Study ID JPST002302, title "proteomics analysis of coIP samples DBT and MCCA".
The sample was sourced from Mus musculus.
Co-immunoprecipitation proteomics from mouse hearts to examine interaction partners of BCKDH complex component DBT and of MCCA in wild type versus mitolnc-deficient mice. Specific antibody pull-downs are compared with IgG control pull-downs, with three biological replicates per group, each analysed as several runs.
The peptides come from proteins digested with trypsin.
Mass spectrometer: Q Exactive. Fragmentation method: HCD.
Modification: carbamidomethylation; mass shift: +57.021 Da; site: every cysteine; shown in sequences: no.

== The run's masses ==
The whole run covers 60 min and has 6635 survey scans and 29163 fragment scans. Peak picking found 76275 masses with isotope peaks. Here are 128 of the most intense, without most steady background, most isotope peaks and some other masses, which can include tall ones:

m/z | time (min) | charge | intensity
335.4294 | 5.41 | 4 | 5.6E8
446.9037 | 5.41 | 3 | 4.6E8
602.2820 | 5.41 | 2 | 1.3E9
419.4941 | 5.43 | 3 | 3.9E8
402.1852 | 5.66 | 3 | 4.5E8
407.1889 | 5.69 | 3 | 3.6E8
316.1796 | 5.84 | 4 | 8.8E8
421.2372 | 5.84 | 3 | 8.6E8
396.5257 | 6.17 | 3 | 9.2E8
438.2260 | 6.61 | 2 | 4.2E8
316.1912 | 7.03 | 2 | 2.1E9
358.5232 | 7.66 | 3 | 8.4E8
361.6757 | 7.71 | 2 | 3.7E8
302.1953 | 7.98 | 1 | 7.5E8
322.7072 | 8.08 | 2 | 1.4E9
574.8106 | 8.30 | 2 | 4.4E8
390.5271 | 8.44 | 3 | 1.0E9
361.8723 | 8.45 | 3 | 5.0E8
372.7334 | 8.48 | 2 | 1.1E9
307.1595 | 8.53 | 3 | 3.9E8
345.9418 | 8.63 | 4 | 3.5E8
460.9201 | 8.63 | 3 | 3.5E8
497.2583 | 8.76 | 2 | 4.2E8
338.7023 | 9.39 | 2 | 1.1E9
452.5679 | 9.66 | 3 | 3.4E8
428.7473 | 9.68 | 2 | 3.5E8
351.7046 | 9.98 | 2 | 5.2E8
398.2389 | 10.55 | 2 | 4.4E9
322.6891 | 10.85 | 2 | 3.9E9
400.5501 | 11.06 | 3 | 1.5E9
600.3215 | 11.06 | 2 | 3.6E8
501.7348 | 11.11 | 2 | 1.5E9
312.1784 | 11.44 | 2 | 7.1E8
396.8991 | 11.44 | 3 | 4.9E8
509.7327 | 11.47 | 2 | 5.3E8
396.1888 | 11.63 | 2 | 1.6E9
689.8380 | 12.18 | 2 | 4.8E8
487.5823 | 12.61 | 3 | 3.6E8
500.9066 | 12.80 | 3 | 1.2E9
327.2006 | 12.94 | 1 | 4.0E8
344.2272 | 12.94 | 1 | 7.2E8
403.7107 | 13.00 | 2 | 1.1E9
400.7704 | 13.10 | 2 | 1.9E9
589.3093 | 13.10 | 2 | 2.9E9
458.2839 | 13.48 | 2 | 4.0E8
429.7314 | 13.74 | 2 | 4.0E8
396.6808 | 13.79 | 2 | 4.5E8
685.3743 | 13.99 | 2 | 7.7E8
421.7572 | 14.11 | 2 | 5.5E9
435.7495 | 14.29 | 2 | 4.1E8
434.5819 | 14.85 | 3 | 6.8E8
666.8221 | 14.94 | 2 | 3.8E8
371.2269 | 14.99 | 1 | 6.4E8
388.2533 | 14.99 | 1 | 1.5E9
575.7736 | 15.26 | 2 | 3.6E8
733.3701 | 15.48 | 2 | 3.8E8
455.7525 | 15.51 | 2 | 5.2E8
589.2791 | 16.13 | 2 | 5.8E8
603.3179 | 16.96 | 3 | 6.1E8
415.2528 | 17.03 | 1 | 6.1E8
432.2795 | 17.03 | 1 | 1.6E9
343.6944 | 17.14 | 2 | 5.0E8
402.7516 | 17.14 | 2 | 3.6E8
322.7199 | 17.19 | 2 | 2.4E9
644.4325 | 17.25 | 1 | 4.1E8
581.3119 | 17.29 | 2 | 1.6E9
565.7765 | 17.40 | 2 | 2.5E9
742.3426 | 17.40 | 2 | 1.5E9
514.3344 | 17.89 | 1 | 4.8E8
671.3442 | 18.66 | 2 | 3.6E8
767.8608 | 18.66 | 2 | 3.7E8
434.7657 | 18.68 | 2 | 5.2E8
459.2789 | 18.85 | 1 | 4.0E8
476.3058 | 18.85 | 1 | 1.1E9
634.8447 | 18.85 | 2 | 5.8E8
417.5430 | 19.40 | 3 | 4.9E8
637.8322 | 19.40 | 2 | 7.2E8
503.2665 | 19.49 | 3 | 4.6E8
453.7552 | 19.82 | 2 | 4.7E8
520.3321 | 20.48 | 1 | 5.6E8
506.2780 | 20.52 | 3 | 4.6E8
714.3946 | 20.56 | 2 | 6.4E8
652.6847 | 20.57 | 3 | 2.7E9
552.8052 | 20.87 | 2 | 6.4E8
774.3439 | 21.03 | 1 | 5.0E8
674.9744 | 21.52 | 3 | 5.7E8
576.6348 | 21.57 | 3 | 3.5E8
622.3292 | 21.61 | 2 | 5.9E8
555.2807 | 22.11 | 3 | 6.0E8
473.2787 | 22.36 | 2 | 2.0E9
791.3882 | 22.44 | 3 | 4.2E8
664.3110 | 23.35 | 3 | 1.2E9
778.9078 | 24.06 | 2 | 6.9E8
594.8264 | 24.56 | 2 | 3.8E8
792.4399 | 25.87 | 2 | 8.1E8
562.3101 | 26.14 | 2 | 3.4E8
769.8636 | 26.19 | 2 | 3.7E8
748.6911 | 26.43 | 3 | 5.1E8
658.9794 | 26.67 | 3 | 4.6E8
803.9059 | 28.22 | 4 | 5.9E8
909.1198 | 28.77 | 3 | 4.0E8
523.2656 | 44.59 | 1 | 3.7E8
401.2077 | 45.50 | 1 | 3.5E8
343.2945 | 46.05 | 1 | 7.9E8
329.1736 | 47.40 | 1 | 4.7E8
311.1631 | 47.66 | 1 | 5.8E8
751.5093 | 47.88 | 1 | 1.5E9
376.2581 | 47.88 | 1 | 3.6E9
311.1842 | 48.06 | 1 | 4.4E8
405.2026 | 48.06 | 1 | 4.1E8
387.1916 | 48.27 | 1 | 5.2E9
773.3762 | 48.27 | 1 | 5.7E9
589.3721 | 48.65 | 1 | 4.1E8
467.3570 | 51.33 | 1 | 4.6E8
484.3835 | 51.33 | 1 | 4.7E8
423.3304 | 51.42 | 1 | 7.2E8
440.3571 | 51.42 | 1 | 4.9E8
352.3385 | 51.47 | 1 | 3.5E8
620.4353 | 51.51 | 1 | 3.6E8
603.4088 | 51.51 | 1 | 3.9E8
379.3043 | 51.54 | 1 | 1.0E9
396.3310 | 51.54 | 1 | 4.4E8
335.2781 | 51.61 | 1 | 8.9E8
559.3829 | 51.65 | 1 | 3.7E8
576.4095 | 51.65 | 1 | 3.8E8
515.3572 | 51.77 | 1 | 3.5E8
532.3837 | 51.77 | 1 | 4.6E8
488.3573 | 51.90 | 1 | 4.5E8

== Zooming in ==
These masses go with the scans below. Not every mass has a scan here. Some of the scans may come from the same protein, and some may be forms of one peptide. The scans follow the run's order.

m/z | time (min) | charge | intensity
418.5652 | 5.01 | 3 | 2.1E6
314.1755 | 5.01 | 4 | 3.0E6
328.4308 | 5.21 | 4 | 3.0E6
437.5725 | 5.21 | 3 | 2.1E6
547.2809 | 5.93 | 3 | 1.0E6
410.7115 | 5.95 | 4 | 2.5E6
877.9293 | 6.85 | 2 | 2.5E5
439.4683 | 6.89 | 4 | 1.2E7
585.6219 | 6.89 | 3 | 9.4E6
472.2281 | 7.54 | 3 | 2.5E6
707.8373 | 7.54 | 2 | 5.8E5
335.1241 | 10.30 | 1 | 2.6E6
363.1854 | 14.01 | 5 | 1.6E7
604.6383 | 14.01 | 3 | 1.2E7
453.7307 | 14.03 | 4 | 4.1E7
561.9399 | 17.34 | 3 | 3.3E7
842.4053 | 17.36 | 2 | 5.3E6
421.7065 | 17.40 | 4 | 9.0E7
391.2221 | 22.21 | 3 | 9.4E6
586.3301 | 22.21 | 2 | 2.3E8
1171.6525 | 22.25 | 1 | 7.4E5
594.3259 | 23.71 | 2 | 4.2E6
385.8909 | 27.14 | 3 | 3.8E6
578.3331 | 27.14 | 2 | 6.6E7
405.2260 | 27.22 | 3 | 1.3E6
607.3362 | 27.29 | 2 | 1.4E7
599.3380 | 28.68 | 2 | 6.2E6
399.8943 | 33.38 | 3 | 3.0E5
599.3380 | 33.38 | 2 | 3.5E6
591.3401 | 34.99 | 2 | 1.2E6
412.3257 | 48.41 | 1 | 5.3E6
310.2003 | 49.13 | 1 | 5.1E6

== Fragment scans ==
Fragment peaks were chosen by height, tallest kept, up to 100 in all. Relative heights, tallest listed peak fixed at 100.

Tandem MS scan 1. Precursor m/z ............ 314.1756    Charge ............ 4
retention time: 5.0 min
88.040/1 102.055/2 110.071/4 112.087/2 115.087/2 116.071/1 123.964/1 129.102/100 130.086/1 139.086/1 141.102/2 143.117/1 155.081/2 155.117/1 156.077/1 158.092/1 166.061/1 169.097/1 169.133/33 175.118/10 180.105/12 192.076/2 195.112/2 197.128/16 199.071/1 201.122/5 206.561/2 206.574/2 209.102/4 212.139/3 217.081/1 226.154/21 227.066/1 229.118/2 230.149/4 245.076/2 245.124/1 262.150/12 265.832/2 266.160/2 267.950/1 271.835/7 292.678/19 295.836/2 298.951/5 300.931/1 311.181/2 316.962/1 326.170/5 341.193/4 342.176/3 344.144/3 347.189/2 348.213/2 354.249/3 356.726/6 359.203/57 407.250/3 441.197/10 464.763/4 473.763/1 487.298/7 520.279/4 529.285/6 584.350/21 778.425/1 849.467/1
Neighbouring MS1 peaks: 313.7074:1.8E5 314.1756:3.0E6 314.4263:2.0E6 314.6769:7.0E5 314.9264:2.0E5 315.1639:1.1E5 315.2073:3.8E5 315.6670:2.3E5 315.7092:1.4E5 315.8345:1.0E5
Fragment matches:
D immonium: 88.040
E immonium: 102.055
R-NH3 immonium: 112.087
y1-NH3: 158.092
a2: 169.133
y1: 175.118
y3²⁺: 180.105
b2: 197.128
DT-H2O internal: 199.071
VE-CO internal: 201.122
TK-H2O internal: 212.139
DT internal: 217.081
KP internal: 226.154
ED-H2O internal: 227.066
VE internal: 229.118
TK internal: 230.149
ED internal: 245.076
y2-NH3: 245.124
y2: 262.150
y7³⁺: 271.835
y5²⁺: 292.678
b3: 326.170
y3-H2O: 341.193
y3-NH3: 342.176
VED internal: 344.144
y6-NH3²⁺: 348.213
KPK internal: 354.249
y6²⁺: 356.726
y3: 359.203
y7²⁺: 407.250
b4: 441.197
y8²⁺: 464.763
y4: 487.298
y9-H2O²⁺: 520.279
y9²⁺: 529.285
y5: 584.350
Plausible peptides:
1) PVEDTKPKPSR 99%
Source protein: Troponin T, cardiac muscle (Tnnt2, P50752)

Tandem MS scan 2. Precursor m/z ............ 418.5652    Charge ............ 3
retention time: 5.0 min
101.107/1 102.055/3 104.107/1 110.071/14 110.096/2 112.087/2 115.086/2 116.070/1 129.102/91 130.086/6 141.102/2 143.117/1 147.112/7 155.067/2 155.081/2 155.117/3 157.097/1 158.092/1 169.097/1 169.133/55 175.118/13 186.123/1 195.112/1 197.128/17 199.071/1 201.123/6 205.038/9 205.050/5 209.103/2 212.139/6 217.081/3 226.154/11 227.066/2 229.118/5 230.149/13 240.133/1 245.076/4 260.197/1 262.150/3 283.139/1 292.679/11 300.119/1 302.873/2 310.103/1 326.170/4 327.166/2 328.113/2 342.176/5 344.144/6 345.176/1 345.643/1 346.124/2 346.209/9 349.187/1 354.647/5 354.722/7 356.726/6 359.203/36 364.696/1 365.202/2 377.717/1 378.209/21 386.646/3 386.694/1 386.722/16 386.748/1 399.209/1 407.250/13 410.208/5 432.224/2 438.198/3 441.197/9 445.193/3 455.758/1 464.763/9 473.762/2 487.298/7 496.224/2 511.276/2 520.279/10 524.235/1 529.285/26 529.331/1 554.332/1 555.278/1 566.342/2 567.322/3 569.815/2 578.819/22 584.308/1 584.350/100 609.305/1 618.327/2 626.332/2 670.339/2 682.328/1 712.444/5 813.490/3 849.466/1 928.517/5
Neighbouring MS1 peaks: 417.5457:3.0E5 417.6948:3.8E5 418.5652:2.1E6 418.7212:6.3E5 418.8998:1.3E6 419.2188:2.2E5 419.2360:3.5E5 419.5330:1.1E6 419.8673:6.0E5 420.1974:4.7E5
The same neutral mass as scan 1, at another charge and at about the same time. The peaks in common include that scan's y3, y4, y5, y5²⁺, y6²⁺, y7²⁺, y8²⁺ and y9²⁺.
Fragment matches:
K immonium: 101.107
E immonium: 102.055
R-NH3 immonium: 112.087
y1-NH3: 158.092
a2: 169.133
y1: 175.118
b2: 197.128
DT-H2O internal: 199.071
VE-CO internal: 201.123
TK-H2O internal: 212.139
DT internal: 217.081
KP internal: 226.154
ED-H2O internal: 227.066
VE internal: 229.118
TK internal: 230.149
ED internal: 245.076
y2: 262.150
y5²⁺: 292.679
b3: 326.170
DTK-H2O internal: 327.166
EDT-H2O internal: 328.113
y3-NH3: 342.176
VED internal: 344.144
DTK internal: 345.176
EDT internal: 346.124
y6²⁺: 356.726
y3: 359.203
y7²⁺: 407.250
b4: 441.197
VEDT internal: 445.193
y8-H2O²⁺: 455.758
y8²⁺: 464.763
y4: 487.298
y9-H2O²⁺: 520.279
b5-H2O: 524.235
y9²⁺: 529.285
y5-H2O: 566.342
y5-NH3: 567.322
y10-H2O²⁺: 569.815
y10²⁺: 578.819
y5: 584.350
b6: 670.339
y6: 712.444
y7: 813.490
y8: 928.517
Plausible peptides:
1) PVEDTKPKPSR 99%
Source protein: Troponin T, cardiac muscle (Tnnt2, P50752)

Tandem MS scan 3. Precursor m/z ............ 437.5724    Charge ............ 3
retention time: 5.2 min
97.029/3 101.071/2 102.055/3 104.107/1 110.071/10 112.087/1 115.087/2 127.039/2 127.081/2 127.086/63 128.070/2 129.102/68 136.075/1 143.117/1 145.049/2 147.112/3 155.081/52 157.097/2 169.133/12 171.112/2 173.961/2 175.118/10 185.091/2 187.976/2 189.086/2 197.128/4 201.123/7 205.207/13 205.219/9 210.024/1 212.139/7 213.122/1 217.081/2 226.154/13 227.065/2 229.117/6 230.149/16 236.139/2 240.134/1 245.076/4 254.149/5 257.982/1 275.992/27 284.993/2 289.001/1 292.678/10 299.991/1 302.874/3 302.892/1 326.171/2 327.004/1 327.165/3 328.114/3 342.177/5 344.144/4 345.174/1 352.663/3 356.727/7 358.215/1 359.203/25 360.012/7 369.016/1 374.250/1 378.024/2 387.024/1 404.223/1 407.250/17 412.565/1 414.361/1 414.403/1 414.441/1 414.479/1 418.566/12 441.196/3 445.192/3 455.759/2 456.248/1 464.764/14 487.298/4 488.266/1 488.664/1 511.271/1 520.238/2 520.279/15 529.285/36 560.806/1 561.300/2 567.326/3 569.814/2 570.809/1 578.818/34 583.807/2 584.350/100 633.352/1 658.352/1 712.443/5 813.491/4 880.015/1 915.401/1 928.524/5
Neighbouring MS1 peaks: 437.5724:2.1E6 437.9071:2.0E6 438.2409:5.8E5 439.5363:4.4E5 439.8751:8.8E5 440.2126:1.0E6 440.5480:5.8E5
Compared with scan 2, this peptide measures about 57.02 Da heavier. The peaks in common include that scan's y6, y6²⁺, y7, y7²⁺, y8, y8²⁺, y9²⁺ and y10²⁺. Moved by the same mass: scan 2's b2 to 254.149 (b3 here).
Fragment matches:
E immonium: 102.055
R-NH3 immonium: 112.087
a2: 127.086
b2: 155.081
PS-CO internal: 157.097
PV-CO internal: 169.133
y1: 175.118
PS internal: 185.091
DT-CO internal: 189.086
PV internal: 197.128
VE-CO internal: 201.123
TK-H2O internal: 212.139
DT internal: 217.081
a3: 226.154
ED-H2O internal: 227.065
VE internal: 229.117
TK internal: 230.149
b3-H2O: 236.139
ED internal: 245.076
b3: 254.149
y5²⁺: 292.678
PVE internal: 326.171
DTK-H2O internal: 327.165
y3-NH3: 342.177
VED internal: 344.144
DTK internal: 345.174
y6²⁺: 356.727
y3: 359.203
y7²⁺: 407.250
y11³⁺: 418.566
PVED internal: 441.196
VEDT internal: 445.192
y8-H2O²⁺: 455.759
y8-NH3²⁺: 456.248
y8²⁺: 464.764
y4: 487.298
y9-H2O²⁺: 520.279
y9²⁺: 529.285
y5-NH3: 567.326
y10-H2O²⁺: 569.814
y10²⁺: 578.818
y5: 584.350
y6: 712.443
y7: 813.491
y8: 928.524
Plausible peptides:
1) GPVEDTKPKPSR 99%
Source protein: Troponin T, cardiac muscle (Tnnt2, P50752)

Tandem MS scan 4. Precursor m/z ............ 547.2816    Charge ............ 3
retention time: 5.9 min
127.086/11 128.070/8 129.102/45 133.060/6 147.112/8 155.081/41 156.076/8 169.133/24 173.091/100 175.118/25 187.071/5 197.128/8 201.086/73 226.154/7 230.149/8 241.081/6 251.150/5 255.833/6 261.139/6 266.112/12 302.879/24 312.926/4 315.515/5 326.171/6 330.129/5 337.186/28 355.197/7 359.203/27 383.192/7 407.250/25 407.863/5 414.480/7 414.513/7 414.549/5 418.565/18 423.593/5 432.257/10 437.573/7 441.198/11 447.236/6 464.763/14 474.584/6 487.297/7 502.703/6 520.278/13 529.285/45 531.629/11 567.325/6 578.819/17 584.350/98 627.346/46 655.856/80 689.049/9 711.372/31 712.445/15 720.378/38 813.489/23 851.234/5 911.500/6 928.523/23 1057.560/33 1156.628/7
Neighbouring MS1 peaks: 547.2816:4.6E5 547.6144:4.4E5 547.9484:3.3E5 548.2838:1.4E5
Compared with scan 3, this peptide measures about 329.13 Da heavier. The peaks in common include that scan's y5, y6, y7, y7²⁺, y8, y8²⁺, y9²⁺ and y10²⁺.
Fragment matches:
GP-CO internal: 127.086
GP internal: 155.081
PV-CO internal: 169.133
a2: 173.091
y1: 175.118
EG internal: 187.071
PV internal: 197.128
b2: 201.086
KP internal: 226.154
TK internal: 230.149
PVE internal: 326.171
b3: 330.129
y3: 359.203
EGPV internal: 383.192
y7²⁺: 407.250
y12³⁺: 437.573
PVED internal: 441.198
y8²⁺: 464.763
y4: 487.297
y9-H2O²⁺: 520.278
y9²⁺: 529.285
y5-NH3: 567.325
y10²⁺: 578.819
y5: 584.350
y11²⁺: 627.346
y12²⁺: 655.856
y13-H2O²⁺: 711.372
y6: 712.445
y13²⁺: 720.378
y7: 813.489
y8-NH3: 911.500
y8: 928.523
y9: 1057.560
y10: 1156.628
Plausible peptides:
1) AEEGPVEDTKPKPSR 99%
Source protein: Troponin T, cardiac muscle (Tnnt2, P50752)

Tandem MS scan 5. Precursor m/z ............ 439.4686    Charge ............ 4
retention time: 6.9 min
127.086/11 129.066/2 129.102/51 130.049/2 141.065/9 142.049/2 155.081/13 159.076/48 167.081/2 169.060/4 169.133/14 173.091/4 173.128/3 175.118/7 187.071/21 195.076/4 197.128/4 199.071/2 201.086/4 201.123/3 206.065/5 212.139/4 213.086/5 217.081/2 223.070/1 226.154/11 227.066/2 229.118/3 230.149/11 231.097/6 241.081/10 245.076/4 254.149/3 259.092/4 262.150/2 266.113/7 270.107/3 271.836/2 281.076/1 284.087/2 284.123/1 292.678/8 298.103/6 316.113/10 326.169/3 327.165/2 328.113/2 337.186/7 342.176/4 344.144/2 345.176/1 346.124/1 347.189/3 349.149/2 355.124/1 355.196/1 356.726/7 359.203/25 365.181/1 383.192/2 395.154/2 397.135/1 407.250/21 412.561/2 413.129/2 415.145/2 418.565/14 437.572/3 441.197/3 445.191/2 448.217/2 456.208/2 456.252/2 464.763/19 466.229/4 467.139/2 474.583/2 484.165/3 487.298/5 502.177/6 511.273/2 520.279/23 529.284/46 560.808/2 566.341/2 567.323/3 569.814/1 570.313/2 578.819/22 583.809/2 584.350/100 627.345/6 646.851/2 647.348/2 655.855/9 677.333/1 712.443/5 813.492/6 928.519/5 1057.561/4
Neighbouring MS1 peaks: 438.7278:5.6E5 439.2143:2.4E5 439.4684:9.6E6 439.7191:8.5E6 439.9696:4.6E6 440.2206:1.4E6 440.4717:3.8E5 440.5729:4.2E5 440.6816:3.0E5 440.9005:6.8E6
Compared with scan 4, this peptide measures about 115.02 Da heavier. The peaks in common include that scan's y8, y8²⁺, y9, y9²⁺, y10²⁺, y11²⁺, y12²⁺ and y12³⁺. Shifted by that mass: scan 4's b2 to 316.113 (b3 here).
Fragment matches:
GP-CO internal: 127.086
GP internal: 155.081
a2: 159.076
b2-H2O: 169.060
PV-CO internal: 169.133
AE-CO internal: 173.091
y1: 175.118
b2: 187.071
PV internal: 197.128
DT-H2O internal: 199.071
AE internal: 201.086
VE-CO internal: 201.123
TK-H2O internal: 212.139
DT internal: 217.081
KP internal: 226.154
ED-H2O internal: 227.066
VE internal: 229.118
TK internal: 230.149
EE-CO internal: 231.097
EE-H2O internal: 241.081
ED internal: 245.076
GPV internal: 254.149
EE internal: 259.092
y2: 262.150
EGP-H2O internal: 266.113
y7³⁺: 271.836
EGP internal: 284.123
y5²⁺: 292.678
b3-H2O: 298.103
b3: 316.113
PVE internal: 326.169
DTK-H2O internal: 327.165
EDT-H2O internal: 328.113
y3-NH3: 342.176
VED internal: 344.144
DTK internal: 345.176
EDT internal: 346.124
y6²⁺: 356.726
y3: 359.203
EGPV internal: 383.192
y7²⁺: 407.250
y11³⁺: 418.565
y12³⁺: 437.572
PVED internal: 441.197
VEDT internal: 445.191
y8-NH3²⁺: 456.252
y8²⁺: 464.763
b5-H2O: 484.165
y4: 487.298
b5: 502.177
y9-H2O²⁺: 520.279
y9²⁺: 529.284
y5-H2O: 566.341
y5-NH3: 567.323
y10-H2O²⁺: 569.814
y10-H2O²⁺ 13C: 570.313
y10²⁺: 578.819
y5: 584.350
y11²⁺: 627.345
y12-H2O²⁺: 646.851
y12-NH3²⁺: 647.348
y12²⁺: 655.855
y6: 712.443
y7: 813.492
y8: 928.519
y9: 1057.561
Plausible peptides:
1) DAEEGPVEDTKPKPSR 99%
Source protein: Troponin T, cardiac muscle (Tnnt2, P50752)

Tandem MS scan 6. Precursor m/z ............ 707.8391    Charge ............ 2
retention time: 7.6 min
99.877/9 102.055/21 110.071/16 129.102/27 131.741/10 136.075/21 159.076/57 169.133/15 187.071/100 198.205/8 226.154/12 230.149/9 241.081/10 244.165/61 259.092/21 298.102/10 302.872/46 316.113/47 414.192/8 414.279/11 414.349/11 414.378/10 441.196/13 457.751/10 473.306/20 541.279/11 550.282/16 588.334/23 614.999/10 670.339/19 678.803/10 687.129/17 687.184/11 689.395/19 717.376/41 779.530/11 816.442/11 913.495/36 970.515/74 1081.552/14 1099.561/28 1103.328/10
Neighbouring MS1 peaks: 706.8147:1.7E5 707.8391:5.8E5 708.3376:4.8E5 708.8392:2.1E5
Compared with scan 5, this peptide measures about 340.18 Da lighter. Recurring here: that scan's b2 and b3. Moved by the same mass: scan 5's y5 to 244.165 (y2 here), y7 to 473.306 (y4 here), y8 to 588.334 (y5 here), y9 to 717.376 (y6 here).
Fragment matches:
E immonium: 102.055
y1-H2O: 129.102
a2: 159.076
b2: 187.071
y2-H2O: 226.154
TK internal: 230.149
EE-H2O internal: 241.081
y2: 244.165
EE internal: 259.092
b3-H2O: 298.102
b3: 316.113
PVED internal: 441.196
y4: 473.306
y10-H2O²⁺: 541.279
y10²⁺: 550.282
y5: 588.334
PVEDTK internal: 670.339
y6: 717.376
y7: 816.442
y8: 913.495
y9: 970.515
y10-H2O: 1081.552
y10: 1099.561
Plausible peptides:
1) DAEEGPVEDTKPK 99%
Source protein: Troponin T, cardiac muscle (Tnnt2, P50752)

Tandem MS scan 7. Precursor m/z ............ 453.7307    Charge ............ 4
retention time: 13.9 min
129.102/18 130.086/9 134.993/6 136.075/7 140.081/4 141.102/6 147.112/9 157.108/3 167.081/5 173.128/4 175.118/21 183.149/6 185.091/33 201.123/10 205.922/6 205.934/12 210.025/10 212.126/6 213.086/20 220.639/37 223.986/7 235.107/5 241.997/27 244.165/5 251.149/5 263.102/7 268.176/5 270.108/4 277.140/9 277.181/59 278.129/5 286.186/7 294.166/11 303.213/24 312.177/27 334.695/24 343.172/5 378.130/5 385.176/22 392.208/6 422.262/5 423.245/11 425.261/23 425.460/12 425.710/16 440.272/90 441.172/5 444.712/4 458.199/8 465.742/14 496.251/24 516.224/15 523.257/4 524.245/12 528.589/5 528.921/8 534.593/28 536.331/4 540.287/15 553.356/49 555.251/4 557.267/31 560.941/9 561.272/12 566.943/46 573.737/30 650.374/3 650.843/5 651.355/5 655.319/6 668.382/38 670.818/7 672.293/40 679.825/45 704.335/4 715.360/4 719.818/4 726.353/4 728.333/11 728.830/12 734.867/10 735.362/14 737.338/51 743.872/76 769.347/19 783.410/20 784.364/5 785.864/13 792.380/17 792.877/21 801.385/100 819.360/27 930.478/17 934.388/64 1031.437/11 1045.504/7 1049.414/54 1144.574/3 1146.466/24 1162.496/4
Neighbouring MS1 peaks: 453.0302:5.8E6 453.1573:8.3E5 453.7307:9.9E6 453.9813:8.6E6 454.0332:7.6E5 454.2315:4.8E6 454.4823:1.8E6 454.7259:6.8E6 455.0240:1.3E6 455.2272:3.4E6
Fragment matches:
y1-H2O: 129.102
y1-NH3: 130.086
y1: 147.112
a2: 183.149
PD-CO internal: 185.091
y3-NH3²⁺: 212.126
PD internal: 213.086
y3²⁺: 220.639
DF-CO internal: 235.107
IH internal: 251.149
DF internal: 263.102
PDG internal: 270.108
y4²⁺: 277.181
y2-NH3: 286.186
HR internal: 294.166
y2: 303.213
y5²⁺: 334.695
GER internal: 343.172
DFD internal: 378.130
y6²⁺: 392.208
y3-H2O: 422.262
y3-NH3: 423.245
y14⁴⁺: 425.460
y14⁴⁺ 13C: 425.710
y3: 440.272
DGER internal: 458.199
y7²⁺: 465.742
y12³⁺: 496.251
y8²⁺: 523.257
y13³⁺: 534.593
y4-NH3: 536.331
y4: 553.356
PDGER internal: 555.251
y14³⁺: 566.943
y5-H2O: 650.374
y10²⁺: 650.843
y5-NH3: 651.355
y5: 668.382
y11²⁺: 715.360
y12-H2O²⁺: 734.867
y12-NH3²⁺: 735.362
y12²⁺: 743.872
y6: 783.410
y13-H2O²⁺: 792.380
y13-NH3²⁺: 792.877
y13²⁺: 801.385
y7: 930.478
y8: 1045.504
y9: 1144.574
Plausible peptides:
1) IPDGERVDFDDIHRK 99%
Source protein: Troponin T, cardiac muscle (Tnnt2, P50752)

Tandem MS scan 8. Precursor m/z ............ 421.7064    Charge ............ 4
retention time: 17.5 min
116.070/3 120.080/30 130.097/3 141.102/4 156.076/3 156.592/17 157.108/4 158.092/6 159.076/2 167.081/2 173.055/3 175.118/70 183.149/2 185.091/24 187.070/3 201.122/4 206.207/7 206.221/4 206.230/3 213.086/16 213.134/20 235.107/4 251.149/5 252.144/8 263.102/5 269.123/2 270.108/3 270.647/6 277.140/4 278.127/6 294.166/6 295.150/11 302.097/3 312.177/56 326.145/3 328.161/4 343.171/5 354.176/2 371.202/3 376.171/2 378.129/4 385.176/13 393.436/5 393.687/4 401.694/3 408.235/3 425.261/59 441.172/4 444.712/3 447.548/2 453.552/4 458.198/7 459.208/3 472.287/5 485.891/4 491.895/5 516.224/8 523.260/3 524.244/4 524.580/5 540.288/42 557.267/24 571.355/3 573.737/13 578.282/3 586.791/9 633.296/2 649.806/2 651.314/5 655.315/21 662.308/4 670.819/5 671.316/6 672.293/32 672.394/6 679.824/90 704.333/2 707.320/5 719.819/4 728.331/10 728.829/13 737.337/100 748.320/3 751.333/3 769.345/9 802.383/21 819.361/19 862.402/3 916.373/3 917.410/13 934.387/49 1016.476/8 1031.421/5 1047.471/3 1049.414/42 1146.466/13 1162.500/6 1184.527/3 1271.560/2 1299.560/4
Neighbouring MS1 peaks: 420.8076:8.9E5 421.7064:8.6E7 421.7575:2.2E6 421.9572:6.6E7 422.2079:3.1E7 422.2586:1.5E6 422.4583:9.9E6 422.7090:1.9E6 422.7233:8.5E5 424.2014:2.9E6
Against scan 7, the neutral mass is about 128.10 Da lighter. Shifted by that mass, divided by the ion's charge: that scan's y2 to 175.118 (y1 here), y3 to 312.177 (y2 here), y3²⁺ to 156.592 (y2²⁺ here), y4 to 425.261 (y3 here), y4²⁺ to 213.134 (y3²⁺ here).
Fragment matches:
F immonium: 120.080
y2²⁺: 156.592
y1-H2O: 157.108
y1-NH3: 158.092
GE-CO internal: 159.076
DG internal: 173.055
y1: 175.118
a2: 183.149
PD-CO internal: 185.091
GE internal: 187.070
PD internal: 213.086
y3²⁺: 213.134
DF-CO internal: 235.107
IH internal: 251.149
DF internal: 263.102
PDG internal: 270.108
y4²⁺: 270.647
y2-H2O: 294.166
y2-NH3: 295.150
DGE internal: 302.097
y2: 312.177
y5²⁺: 328.161
GER internal: 343.171
RVD internal: 371.202
DFD internal: 378.129
y13⁴⁺: 393.436
y13⁴⁺ 13C: 393.687
y6²⁺: 401.694
y3-NH3: 408.235
y3: 425.261
y11³⁺: 453.552
DGER internal: 458.198
y7²⁺: 459.208
y12³⁺: 491.895
y4-NH3: 523.260
y13³⁺: 524.244
y13³⁺ 13C: 524.580
y4: 540.288
y9-NH3²⁺: 578.282
y9²⁺: 586.791
y10²⁺: 651.314
y5: 655.315
y11-H2O²⁺: 670.819
y11-NH3²⁺: 671.316
y11²⁺: 679.824
y12-H2O²⁺: 728.331
y12-NH3²⁺: 728.829
y12²⁺: 737.337
y6: 802.383
y7: 917.410
y8: 1016.476
Plausible peptides:
1) IPDGERVDFDDIHR 99%
Source protein: Troponin T, cardiac muscle (Tnnt2, P50752)

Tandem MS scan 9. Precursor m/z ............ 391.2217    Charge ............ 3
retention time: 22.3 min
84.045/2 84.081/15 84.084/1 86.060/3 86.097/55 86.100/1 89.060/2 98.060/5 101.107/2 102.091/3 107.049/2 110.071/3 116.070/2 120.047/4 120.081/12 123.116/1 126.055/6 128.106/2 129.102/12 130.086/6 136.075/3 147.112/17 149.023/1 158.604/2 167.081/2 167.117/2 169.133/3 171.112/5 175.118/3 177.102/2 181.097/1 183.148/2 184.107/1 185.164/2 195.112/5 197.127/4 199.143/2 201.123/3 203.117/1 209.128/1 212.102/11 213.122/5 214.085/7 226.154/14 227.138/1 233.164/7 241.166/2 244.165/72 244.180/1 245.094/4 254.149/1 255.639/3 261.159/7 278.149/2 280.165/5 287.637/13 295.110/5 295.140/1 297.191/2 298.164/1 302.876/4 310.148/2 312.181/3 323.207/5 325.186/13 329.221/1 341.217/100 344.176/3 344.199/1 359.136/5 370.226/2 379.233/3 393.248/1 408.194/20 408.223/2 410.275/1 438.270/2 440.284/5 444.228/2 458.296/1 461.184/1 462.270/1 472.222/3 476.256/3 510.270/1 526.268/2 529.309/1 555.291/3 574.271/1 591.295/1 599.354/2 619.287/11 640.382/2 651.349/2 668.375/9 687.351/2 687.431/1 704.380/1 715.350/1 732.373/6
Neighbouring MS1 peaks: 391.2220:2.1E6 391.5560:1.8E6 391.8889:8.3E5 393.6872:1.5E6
Fragment matches:
K-NH3 immonium: 84.081
L/I immonium: 86.097
K immonium: 101.107
F immonium: 120.081
y1-H2O: 129.102
y1-NH3: 130.086
y1: 147.112
PP-CO internal: 167.117
VP-CO internal: 169.133
y3²⁺: 171.112
PN-CO internal: 184.107
PP internal: 195.112
VP internal: 197.127
PN internal: 212.102
y2-H2O: 226.154
y2-NH3: 227.138
a2: 233.164
y2: 244.165
M[Oxidation]P internal: 245.094
b2: 261.159
FM[Oxidation] internal: 295.110
y3-H2O: 323.207
PNL internal: 325.186
y3: 341.217
M[Oxidation]PN internal: 359.136
b3: 408.194
y4: 440.284
M[Oxidation]PNL internal: 472.222
b5-CH4SO: 555.291
a5: 591.295
b5: 619.287
b6-CH4SO: 668.375
a6: 704.380
b6-NH3: 715.350
b6: 732.373
Plausible peptides:
1) LFM[Oxidation]PNLVPPK 99%
Source protein: Troponin T, cardiac muscle (Tnnt2, P50752)

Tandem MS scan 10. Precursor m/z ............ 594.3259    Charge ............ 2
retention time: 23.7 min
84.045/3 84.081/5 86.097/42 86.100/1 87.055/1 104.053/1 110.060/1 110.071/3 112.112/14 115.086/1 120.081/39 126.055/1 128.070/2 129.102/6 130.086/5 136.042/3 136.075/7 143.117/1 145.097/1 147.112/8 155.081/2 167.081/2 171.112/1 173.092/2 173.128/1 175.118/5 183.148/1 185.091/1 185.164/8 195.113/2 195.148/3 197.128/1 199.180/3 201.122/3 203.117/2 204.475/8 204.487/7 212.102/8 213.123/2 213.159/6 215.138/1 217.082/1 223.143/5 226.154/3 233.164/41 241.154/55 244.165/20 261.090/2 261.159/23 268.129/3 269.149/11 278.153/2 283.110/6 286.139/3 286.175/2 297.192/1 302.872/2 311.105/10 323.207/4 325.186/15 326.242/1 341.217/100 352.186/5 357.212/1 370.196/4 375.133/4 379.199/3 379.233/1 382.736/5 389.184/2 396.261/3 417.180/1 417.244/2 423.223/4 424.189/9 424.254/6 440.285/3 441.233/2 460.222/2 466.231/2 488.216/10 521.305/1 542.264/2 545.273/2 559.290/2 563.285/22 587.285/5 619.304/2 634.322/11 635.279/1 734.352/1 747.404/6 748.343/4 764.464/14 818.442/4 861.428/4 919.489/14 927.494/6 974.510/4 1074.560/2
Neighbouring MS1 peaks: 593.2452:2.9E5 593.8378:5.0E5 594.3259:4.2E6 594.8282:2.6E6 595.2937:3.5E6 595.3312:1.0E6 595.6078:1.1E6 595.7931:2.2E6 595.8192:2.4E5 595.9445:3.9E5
Relative to scan 9, the neutral mass is about 15.99 Da heavier. Shared peaks include scan 9's b2, y1, y2, y3 and y4. Moved by the same mass: scan 9's b3 to 424.189, b5 to 635.279.
Fragment matches:
K-NH3 immonium: 84.081
L/I immonium: 86.097
N immonium: 87.055
M immonium: 104.053
F immonium: 120.081
y1-H2O: 129.102
y1-NH3: 130.086
y1: 147.112
LV-CO internal: 185.164
PP internal: 195.113
VP internal: 197.128
PN internal: 212.102
LV internal: 213.159
y2-H2O: 226.154
a2: 233.164
y2: 244.165
M[Dioxidation]P internal: 261.090
b2: 261.159
FM[Dioxidation]-CO internal: 283.110
FM[Dioxidation] internal: 311.105
y3-H2O: 323.207
PNL internal: 325.186
y3: 341.217
M[Dioxidation]PN internal: 375.133
y7²⁺: 382.736
b3: 424.189
PNLV internal: 424.254
y4: 440.285
M[Dioxidation]PNL internal: 488.216
PNLVP internal: 521.305
b5: 635.279
y7: 764.464
y8: 927.494
y9: 1074.560
Plausible peptides:
1) LFM[Dioxidation]PNLVPPK 90%
Source protein: Troponin T, cardiac muscle (Tnnt2, P50752)

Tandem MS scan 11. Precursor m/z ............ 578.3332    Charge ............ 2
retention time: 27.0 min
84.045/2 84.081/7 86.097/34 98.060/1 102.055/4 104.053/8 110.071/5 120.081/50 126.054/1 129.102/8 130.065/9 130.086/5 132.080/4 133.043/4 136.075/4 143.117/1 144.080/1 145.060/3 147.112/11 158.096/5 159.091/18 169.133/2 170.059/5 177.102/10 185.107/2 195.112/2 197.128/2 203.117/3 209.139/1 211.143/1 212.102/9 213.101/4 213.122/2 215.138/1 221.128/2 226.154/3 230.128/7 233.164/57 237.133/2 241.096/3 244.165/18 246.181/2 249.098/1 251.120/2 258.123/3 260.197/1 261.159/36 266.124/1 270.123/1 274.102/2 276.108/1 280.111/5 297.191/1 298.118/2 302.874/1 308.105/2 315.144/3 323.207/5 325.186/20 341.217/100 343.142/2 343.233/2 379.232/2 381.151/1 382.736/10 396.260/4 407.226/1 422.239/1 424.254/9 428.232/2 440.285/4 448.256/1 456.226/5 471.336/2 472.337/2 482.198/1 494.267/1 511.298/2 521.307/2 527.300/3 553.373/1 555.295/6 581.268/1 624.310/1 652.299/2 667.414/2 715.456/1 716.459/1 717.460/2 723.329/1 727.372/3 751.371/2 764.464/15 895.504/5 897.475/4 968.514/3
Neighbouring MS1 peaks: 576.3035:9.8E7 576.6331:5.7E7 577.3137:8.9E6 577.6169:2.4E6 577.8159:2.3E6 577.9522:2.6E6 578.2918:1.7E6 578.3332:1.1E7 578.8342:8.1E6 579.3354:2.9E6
Compared with scan 9, this peptide measures about 15.99 Da lighter. Recurring here: that scan's b2, y1, y2, y3 and y4.
Fragment matches:
K-NH3 immonium: 84.081
L/I immonium: 86.097
M immonium: 104.053
F immonium: 120.081
y1-H2O: 129.102
y1-NH3: 130.086
y1: 147.112
VP-CO internal: 169.133
PP internal: 195.112
VP internal: 197.128
PN internal: 212.102
y2-H2O: 226.154
a2: 233.164
y2: 244.165
b2: 261.159
y3-H2O: 323.207
PNL internal: 325.186
y3: 341.217
MPN internal: 343.142
y7²⁺: 382.736
PNLV internal: 424.254
y4: 440.285
y8²⁺: 448.256
MPNL internal: 456.226
PNLVP internal: 521.307
y5: 553.373
y6: 667.414
y7: 764.464
y8: 895.504
Plausible peptides:
1) LFMPNLVPPK 99%
Source protein: Troponin T, cardiac muscle (Tnnt2, P50752)

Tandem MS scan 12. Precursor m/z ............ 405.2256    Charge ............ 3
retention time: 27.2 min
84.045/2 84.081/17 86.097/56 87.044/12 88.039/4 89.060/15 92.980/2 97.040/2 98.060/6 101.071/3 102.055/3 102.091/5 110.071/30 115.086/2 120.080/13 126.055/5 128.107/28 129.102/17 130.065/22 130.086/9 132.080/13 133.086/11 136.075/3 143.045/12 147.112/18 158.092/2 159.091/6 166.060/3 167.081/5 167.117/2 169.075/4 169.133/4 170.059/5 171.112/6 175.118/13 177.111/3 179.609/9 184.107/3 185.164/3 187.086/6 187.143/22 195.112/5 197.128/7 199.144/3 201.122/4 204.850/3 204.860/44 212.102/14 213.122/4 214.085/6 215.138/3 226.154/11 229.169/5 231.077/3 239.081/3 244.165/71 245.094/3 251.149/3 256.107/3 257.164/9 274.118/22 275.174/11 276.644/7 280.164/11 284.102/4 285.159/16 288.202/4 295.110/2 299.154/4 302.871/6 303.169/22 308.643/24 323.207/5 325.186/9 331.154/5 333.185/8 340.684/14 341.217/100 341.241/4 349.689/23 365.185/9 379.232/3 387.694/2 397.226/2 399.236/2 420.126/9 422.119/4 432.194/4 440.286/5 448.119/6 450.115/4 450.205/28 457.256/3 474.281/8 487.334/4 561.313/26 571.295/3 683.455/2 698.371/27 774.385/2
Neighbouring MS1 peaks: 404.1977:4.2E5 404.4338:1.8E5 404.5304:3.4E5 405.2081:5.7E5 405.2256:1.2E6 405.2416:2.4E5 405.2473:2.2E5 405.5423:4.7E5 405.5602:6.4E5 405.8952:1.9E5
Relative to scan 9, this peptide measures about 42.01 Da heavier. Shared peaks include that scan's y1, y2, y3, y3²⁺ and y4. Shifted by that mass: that scan's b2 to 303.169, b3 to 450.205, b6 to 774.385.
Fragment matches:
K-NH3 immonium: 84.081
L/I immonium: 86.097
F immonium: 120.080
a1: 128.107
y1-H2O: 129.102
y1-NH3: 130.086
y1: 147.112
y3²⁺: 171.112
y2-H2O: 226.154
y2: 244.165
a2: 275.174
b2-H2O: 285.159
b2: 303.169
y3-H2O: 323.207
PNL internal: 325.186
y3: 341.217
b3-H2O: 432.194
y4: 440.286
b3: 450.205
b6: 774.385
Plausible peptides:
1) [Acetyl]-LFM[Oxidation]PNLVPPK 85%
2) none of these 15%
Source protein: Troponin T, cardiac muscle (Tnnt2, P50752)

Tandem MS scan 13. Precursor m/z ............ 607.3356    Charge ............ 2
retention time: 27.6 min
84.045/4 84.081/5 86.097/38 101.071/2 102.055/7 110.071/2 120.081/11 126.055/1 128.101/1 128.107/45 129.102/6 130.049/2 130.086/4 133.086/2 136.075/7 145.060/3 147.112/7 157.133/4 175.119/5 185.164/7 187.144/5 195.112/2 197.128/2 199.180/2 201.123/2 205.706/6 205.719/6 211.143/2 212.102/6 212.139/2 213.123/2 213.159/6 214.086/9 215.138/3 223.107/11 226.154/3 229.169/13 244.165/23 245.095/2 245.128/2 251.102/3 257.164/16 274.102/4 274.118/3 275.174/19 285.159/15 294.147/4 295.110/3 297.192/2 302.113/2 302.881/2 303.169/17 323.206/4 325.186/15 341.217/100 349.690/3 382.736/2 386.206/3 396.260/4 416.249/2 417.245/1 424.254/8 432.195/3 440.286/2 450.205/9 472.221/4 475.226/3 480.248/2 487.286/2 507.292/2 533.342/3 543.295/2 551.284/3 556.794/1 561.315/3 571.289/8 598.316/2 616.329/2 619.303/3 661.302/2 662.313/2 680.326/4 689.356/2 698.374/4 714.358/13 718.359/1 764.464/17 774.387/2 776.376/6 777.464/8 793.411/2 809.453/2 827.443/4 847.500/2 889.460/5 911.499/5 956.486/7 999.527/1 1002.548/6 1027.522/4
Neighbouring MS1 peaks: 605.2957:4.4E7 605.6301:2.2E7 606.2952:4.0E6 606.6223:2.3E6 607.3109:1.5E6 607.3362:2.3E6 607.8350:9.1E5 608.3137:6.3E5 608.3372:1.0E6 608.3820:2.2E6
The same neutral mass as scan 12, in a different charge state and at about the same time. Recurring here: scan 12's b2, b3, b6, y1, y2, y3 and y4.
Fragment matches:
K-NH3 immonium: 84.081
L/I immonium: 86.097
F immonium: 120.081
a1: 128.107
y1-H2O: 129.102
y1-NH3: 130.086
y1: 147.112
LV-CO internal: 185.164
PP internal: 195.112
VP internal: 197.128
PN internal: 212.102
LV internal: 213.159
y2-H2O: 226.154
y2: 244.165
M[Oxidation]P internal: 245.095
a2: 275.174
b2-H2O: 285.159
FM[Oxidation] internal: 295.110
b2: 303.169
y3-H2O: 323.206
PNL internal: 325.186
y3: 341.217
y7²⁺: 382.736
b3-CH4SO: 386.206
PNLV internal: 424.254
b3-H2O: 432.195
y4: 440.286
b3: 450.205
M[Oxidation]PNL internal: 472.221
b5: 661.302
y7: 764.464
b6: 774.387
b7-CH4SO: 809.453
y8-CH4SO: 847.500
y8: 911.499
Plausible peptides:
1) [Acetyl]-LFM[Oxidation]PNLVPPK 85%
2) none of these 15%
Source protein: Troponin T, cardiac muscle (Tnnt2, P50752)

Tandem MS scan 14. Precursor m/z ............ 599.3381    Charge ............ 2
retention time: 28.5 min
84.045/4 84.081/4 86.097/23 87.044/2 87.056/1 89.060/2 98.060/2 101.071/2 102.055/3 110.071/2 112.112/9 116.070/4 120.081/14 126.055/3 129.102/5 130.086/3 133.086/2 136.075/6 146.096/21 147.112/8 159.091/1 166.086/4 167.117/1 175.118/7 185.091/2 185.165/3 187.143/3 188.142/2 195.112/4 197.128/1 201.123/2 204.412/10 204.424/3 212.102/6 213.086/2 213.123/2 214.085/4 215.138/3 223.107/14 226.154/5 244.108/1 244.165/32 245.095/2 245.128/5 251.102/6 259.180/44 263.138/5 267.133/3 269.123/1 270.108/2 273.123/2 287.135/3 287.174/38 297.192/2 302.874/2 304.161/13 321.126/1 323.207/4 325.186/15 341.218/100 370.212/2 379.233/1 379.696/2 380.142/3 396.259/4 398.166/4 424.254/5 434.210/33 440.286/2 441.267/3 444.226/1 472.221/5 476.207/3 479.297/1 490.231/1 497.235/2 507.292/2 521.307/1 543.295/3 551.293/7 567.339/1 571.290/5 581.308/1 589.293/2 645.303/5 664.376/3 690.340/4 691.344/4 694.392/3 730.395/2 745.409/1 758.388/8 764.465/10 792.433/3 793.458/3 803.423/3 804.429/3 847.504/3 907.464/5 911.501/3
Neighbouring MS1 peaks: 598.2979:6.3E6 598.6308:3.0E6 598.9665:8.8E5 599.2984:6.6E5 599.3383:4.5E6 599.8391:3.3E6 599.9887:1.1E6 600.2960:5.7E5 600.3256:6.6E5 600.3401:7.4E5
Against scan 9, the neutral mass is about 26.02 Da heavier. The peaks in common include that scan's y1, y2, y3 and y4. Moved by the same mass: that scan's b2 to 287.174, b3 to 434.210, b5 to 645.303, b6 to 758.388.
Fragment matches:
K-NH3 immonium: 84.081
L/I immonium: 86.097
N immonium: 87.056
a1: 112.112
F immonium: 120.081
y1-H2O: 129.102
y1-NH3: 130.086
y1: 147.112
PP-CO internal: 167.117
PP internal: 195.112
VP internal: 197.128
PN internal: 212.102
y2-H2O: 226.154
y2: 244.165
M[Oxidation]P internal: 245.095
a2: 259.180
b2: 287.174
y3-H2O: 323.207
PNL internal: 325.186
y3: 341.218
b3-CH4SO: 370.212
PNLV internal: 424.254
b3: 434.210
y4: 440.286
M[Oxidation]PNL internal: 472.221
PNLVP internal: 521.307
precursor-CH4SO²⁺: 567.339
b5-CH4SO: 581.308
b5: 645.303
b6-CH4SO: 694.392
a6: 730.395
b6: 758.388
y7: 764.465
b7-CH4SO: 793.458
y8-CH4SO: 847.504
y8: 911.501
Plausible peptides:
1) [Delta:H(2)C(2)]-LFM[Oxidation]PNLVPPK 90%
Source protein: Troponin T, cardiac muscle (Tnnt2, P50752)

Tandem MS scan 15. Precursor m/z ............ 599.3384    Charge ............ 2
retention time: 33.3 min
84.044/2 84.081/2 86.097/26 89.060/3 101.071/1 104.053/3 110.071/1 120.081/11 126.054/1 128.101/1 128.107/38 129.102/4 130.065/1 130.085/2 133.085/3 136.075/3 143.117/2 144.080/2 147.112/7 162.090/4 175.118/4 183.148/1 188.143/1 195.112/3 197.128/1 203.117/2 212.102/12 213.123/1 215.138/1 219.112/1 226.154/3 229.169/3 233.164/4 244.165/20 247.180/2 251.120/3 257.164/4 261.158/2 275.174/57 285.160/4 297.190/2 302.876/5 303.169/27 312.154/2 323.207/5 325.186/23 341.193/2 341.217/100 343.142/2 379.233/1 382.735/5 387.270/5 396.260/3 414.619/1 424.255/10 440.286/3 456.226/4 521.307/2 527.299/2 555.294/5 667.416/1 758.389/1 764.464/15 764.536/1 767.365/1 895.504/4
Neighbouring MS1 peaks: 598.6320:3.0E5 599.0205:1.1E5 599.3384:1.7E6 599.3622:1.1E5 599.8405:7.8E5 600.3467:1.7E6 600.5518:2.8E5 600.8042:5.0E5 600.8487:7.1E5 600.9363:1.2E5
Compared with scan 12, the neutral mass is about 15.99 Da lighter. Shared peaks include that scan's b2, y1, y2, y3 and y4. Moved by the same mass: that scan's b6 to 758.389.
Fragment matches:
K-NH3 immonium: 84.081
L/I immonium: 86.097
M immonium: 104.053
F immonium: 120.081
a1: 128.107
y1-H2O: 129.102
y1-NH3: 130.085
y1: 147.112
PP internal: 195.112
VP internal: 197.128
PN internal: 212.102
y2-H2O: 226.154
y2: 244.165
a2: 275.174
b2-H2O: 285.160
b2: 303.169
y3-H2O: 323.207
PNL internal: 325.186
y3: 341.217
MPN internal: 343.142
y7²⁺: 382.735
PNLV internal: 424.255
y4: 440.286
MPNL internal: 456.226
PNLVP internal: 521.307
y6: 667.416
b6: 758.389
y7: 764.464
y8: 895.504
Plausible peptides:
1) [Acetyl]-LFMPNLVPPK 85%
2) none of these 15%
Source protein: Troponin T, cardiac muscle (Tnnt2, P50752)

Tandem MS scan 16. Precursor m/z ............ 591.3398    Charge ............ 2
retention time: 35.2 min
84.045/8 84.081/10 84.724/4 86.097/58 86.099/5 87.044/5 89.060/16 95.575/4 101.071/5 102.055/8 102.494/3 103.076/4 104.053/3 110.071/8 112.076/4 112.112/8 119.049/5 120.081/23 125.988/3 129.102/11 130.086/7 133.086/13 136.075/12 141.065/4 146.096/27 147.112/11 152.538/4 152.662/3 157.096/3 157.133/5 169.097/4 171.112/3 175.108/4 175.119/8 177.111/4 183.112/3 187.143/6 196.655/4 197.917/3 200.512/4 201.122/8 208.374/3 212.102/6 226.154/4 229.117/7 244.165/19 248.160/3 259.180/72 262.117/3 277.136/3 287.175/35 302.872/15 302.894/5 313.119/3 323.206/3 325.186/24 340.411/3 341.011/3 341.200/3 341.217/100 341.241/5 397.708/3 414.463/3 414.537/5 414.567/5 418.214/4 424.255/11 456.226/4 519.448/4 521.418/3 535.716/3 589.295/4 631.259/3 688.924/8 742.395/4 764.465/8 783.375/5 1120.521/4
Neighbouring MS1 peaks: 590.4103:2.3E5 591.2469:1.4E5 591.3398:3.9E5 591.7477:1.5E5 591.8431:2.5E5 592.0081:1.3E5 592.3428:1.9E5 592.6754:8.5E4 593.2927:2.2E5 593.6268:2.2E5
Compared with scan 14, this peptide measures about 16.00 Da lighter. The peaks in common include that scan's b2, y1, y2, y3 and y7. Moved by the same mass: scan 14's b3 to 418.214, b6 to 742.395.
Fragment matches:
K-NH3 immonium: 84.081
L/I immonium: 86.097
M immonium: 104.053
a1: 112.112
F immonium: 120.081
y1-H2O: 129.102
y1-NH3: 130.086
y1: 147.112
PN internal: 212.102
y2-H2O: 226.154
y2: 244.165
a2: 259.180
b2: 287.175
y3-H2O: 323.206
PNL internal: 325.186
y3: 341.217
b3: 418.214
PNLV internal: 424.255
MPNL internal: 456.226
b6: 742.395
y7: 764.465
Plausible peptides:
1) [Delta:H(2)C(2)]-LFMPNLVPPK 90%
Source protein: Troponin T, cardiac muscle (Tnnt2, P50752)

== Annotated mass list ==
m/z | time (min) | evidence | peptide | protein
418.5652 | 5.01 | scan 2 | PVEDTKPKPSR | Tnnt2
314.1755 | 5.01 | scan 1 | PVEDTKPKPSR | Tnnt2
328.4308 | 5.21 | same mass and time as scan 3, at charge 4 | GPVEDTKPKPSR | Tnnt2
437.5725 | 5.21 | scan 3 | GPVEDTKPKPSR | Tnnt2
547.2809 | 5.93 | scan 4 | AEEGPVEDTKPKPSR | Tnnt2
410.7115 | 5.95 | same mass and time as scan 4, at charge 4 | AEEGPVEDTKPKPSR | Tnnt2
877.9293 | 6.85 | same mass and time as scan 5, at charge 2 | DAEEGPVEDTKPKPSR | Tnnt2
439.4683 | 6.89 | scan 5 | DAEEGPVEDTKPKPSR | Tnnt2
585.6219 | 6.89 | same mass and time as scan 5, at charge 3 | DAEEGPVEDTKPKPSR | Tnnt2
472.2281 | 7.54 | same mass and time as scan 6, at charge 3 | DAEEGPVEDTKPK | Tnnt2
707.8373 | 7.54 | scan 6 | DAEEGPVEDTKPK | Tnnt2
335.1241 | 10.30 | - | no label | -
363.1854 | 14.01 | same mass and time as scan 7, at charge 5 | IPDGERVDFDDIHRK | Tnnt2
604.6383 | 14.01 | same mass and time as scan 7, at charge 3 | IPDGERVDFDDIHRK | Tnnt2
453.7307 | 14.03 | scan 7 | IPDGERVDFDDIHRK | Tnnt2
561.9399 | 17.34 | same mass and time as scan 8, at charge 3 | IPDGERVDFDDIHR | Tnnt2
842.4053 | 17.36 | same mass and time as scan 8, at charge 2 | IPDGERVDFDDIHR | Tnnt2
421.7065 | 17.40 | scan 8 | IPDGERVDFDDIHR | Tnnt2
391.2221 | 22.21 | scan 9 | LFM[Oxidation]PNLVPPK | Tnnt2
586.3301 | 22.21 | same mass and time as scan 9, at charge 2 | LFM[Oxidation]PNLVPPK | Tnnt2
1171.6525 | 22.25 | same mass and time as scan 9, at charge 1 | LFM[Oxidation]PNLVPPK | Tnnt2
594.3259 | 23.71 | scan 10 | LFM[Dioxidation]PNLVPPK | Tnnt2
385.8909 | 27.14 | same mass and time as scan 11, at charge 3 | LFMPNLVPPK | Tnnt2
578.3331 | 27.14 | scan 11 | LFMPNLVPPK | Tnnt2
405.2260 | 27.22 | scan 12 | [Acetyl]-LFM[Oxidation]PNLVPPK | Tnnt2
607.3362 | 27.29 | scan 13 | [Acetyl]-LFM[Oxidation]PNLVPPK | Tnnt2
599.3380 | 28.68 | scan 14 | [Delta:H(2)C(2)]-LFM[Oxidation]PNLVPPK | Tnnt2
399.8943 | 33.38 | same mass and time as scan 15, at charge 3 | [Acetyl]-LFMPNLVPPK | Tnnt2
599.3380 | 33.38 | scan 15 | [Acetyl]-LFMPNLVPPK | Tnnt2
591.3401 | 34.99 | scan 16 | [Delta:H(2)C(2)]-LFMPNLVPPK | Tnnt2
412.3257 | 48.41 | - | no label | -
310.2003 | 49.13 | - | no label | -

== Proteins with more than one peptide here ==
- Scans 1, 2, 3, 4, 5, 6, 7, 8, 9, 10, 11, 12, 13, 14, 15 and 16: 8 peptides of Troponin T, cardiac muscle (Tnnt2, P50752). These scans cover residues 66-106 of its 301 residues.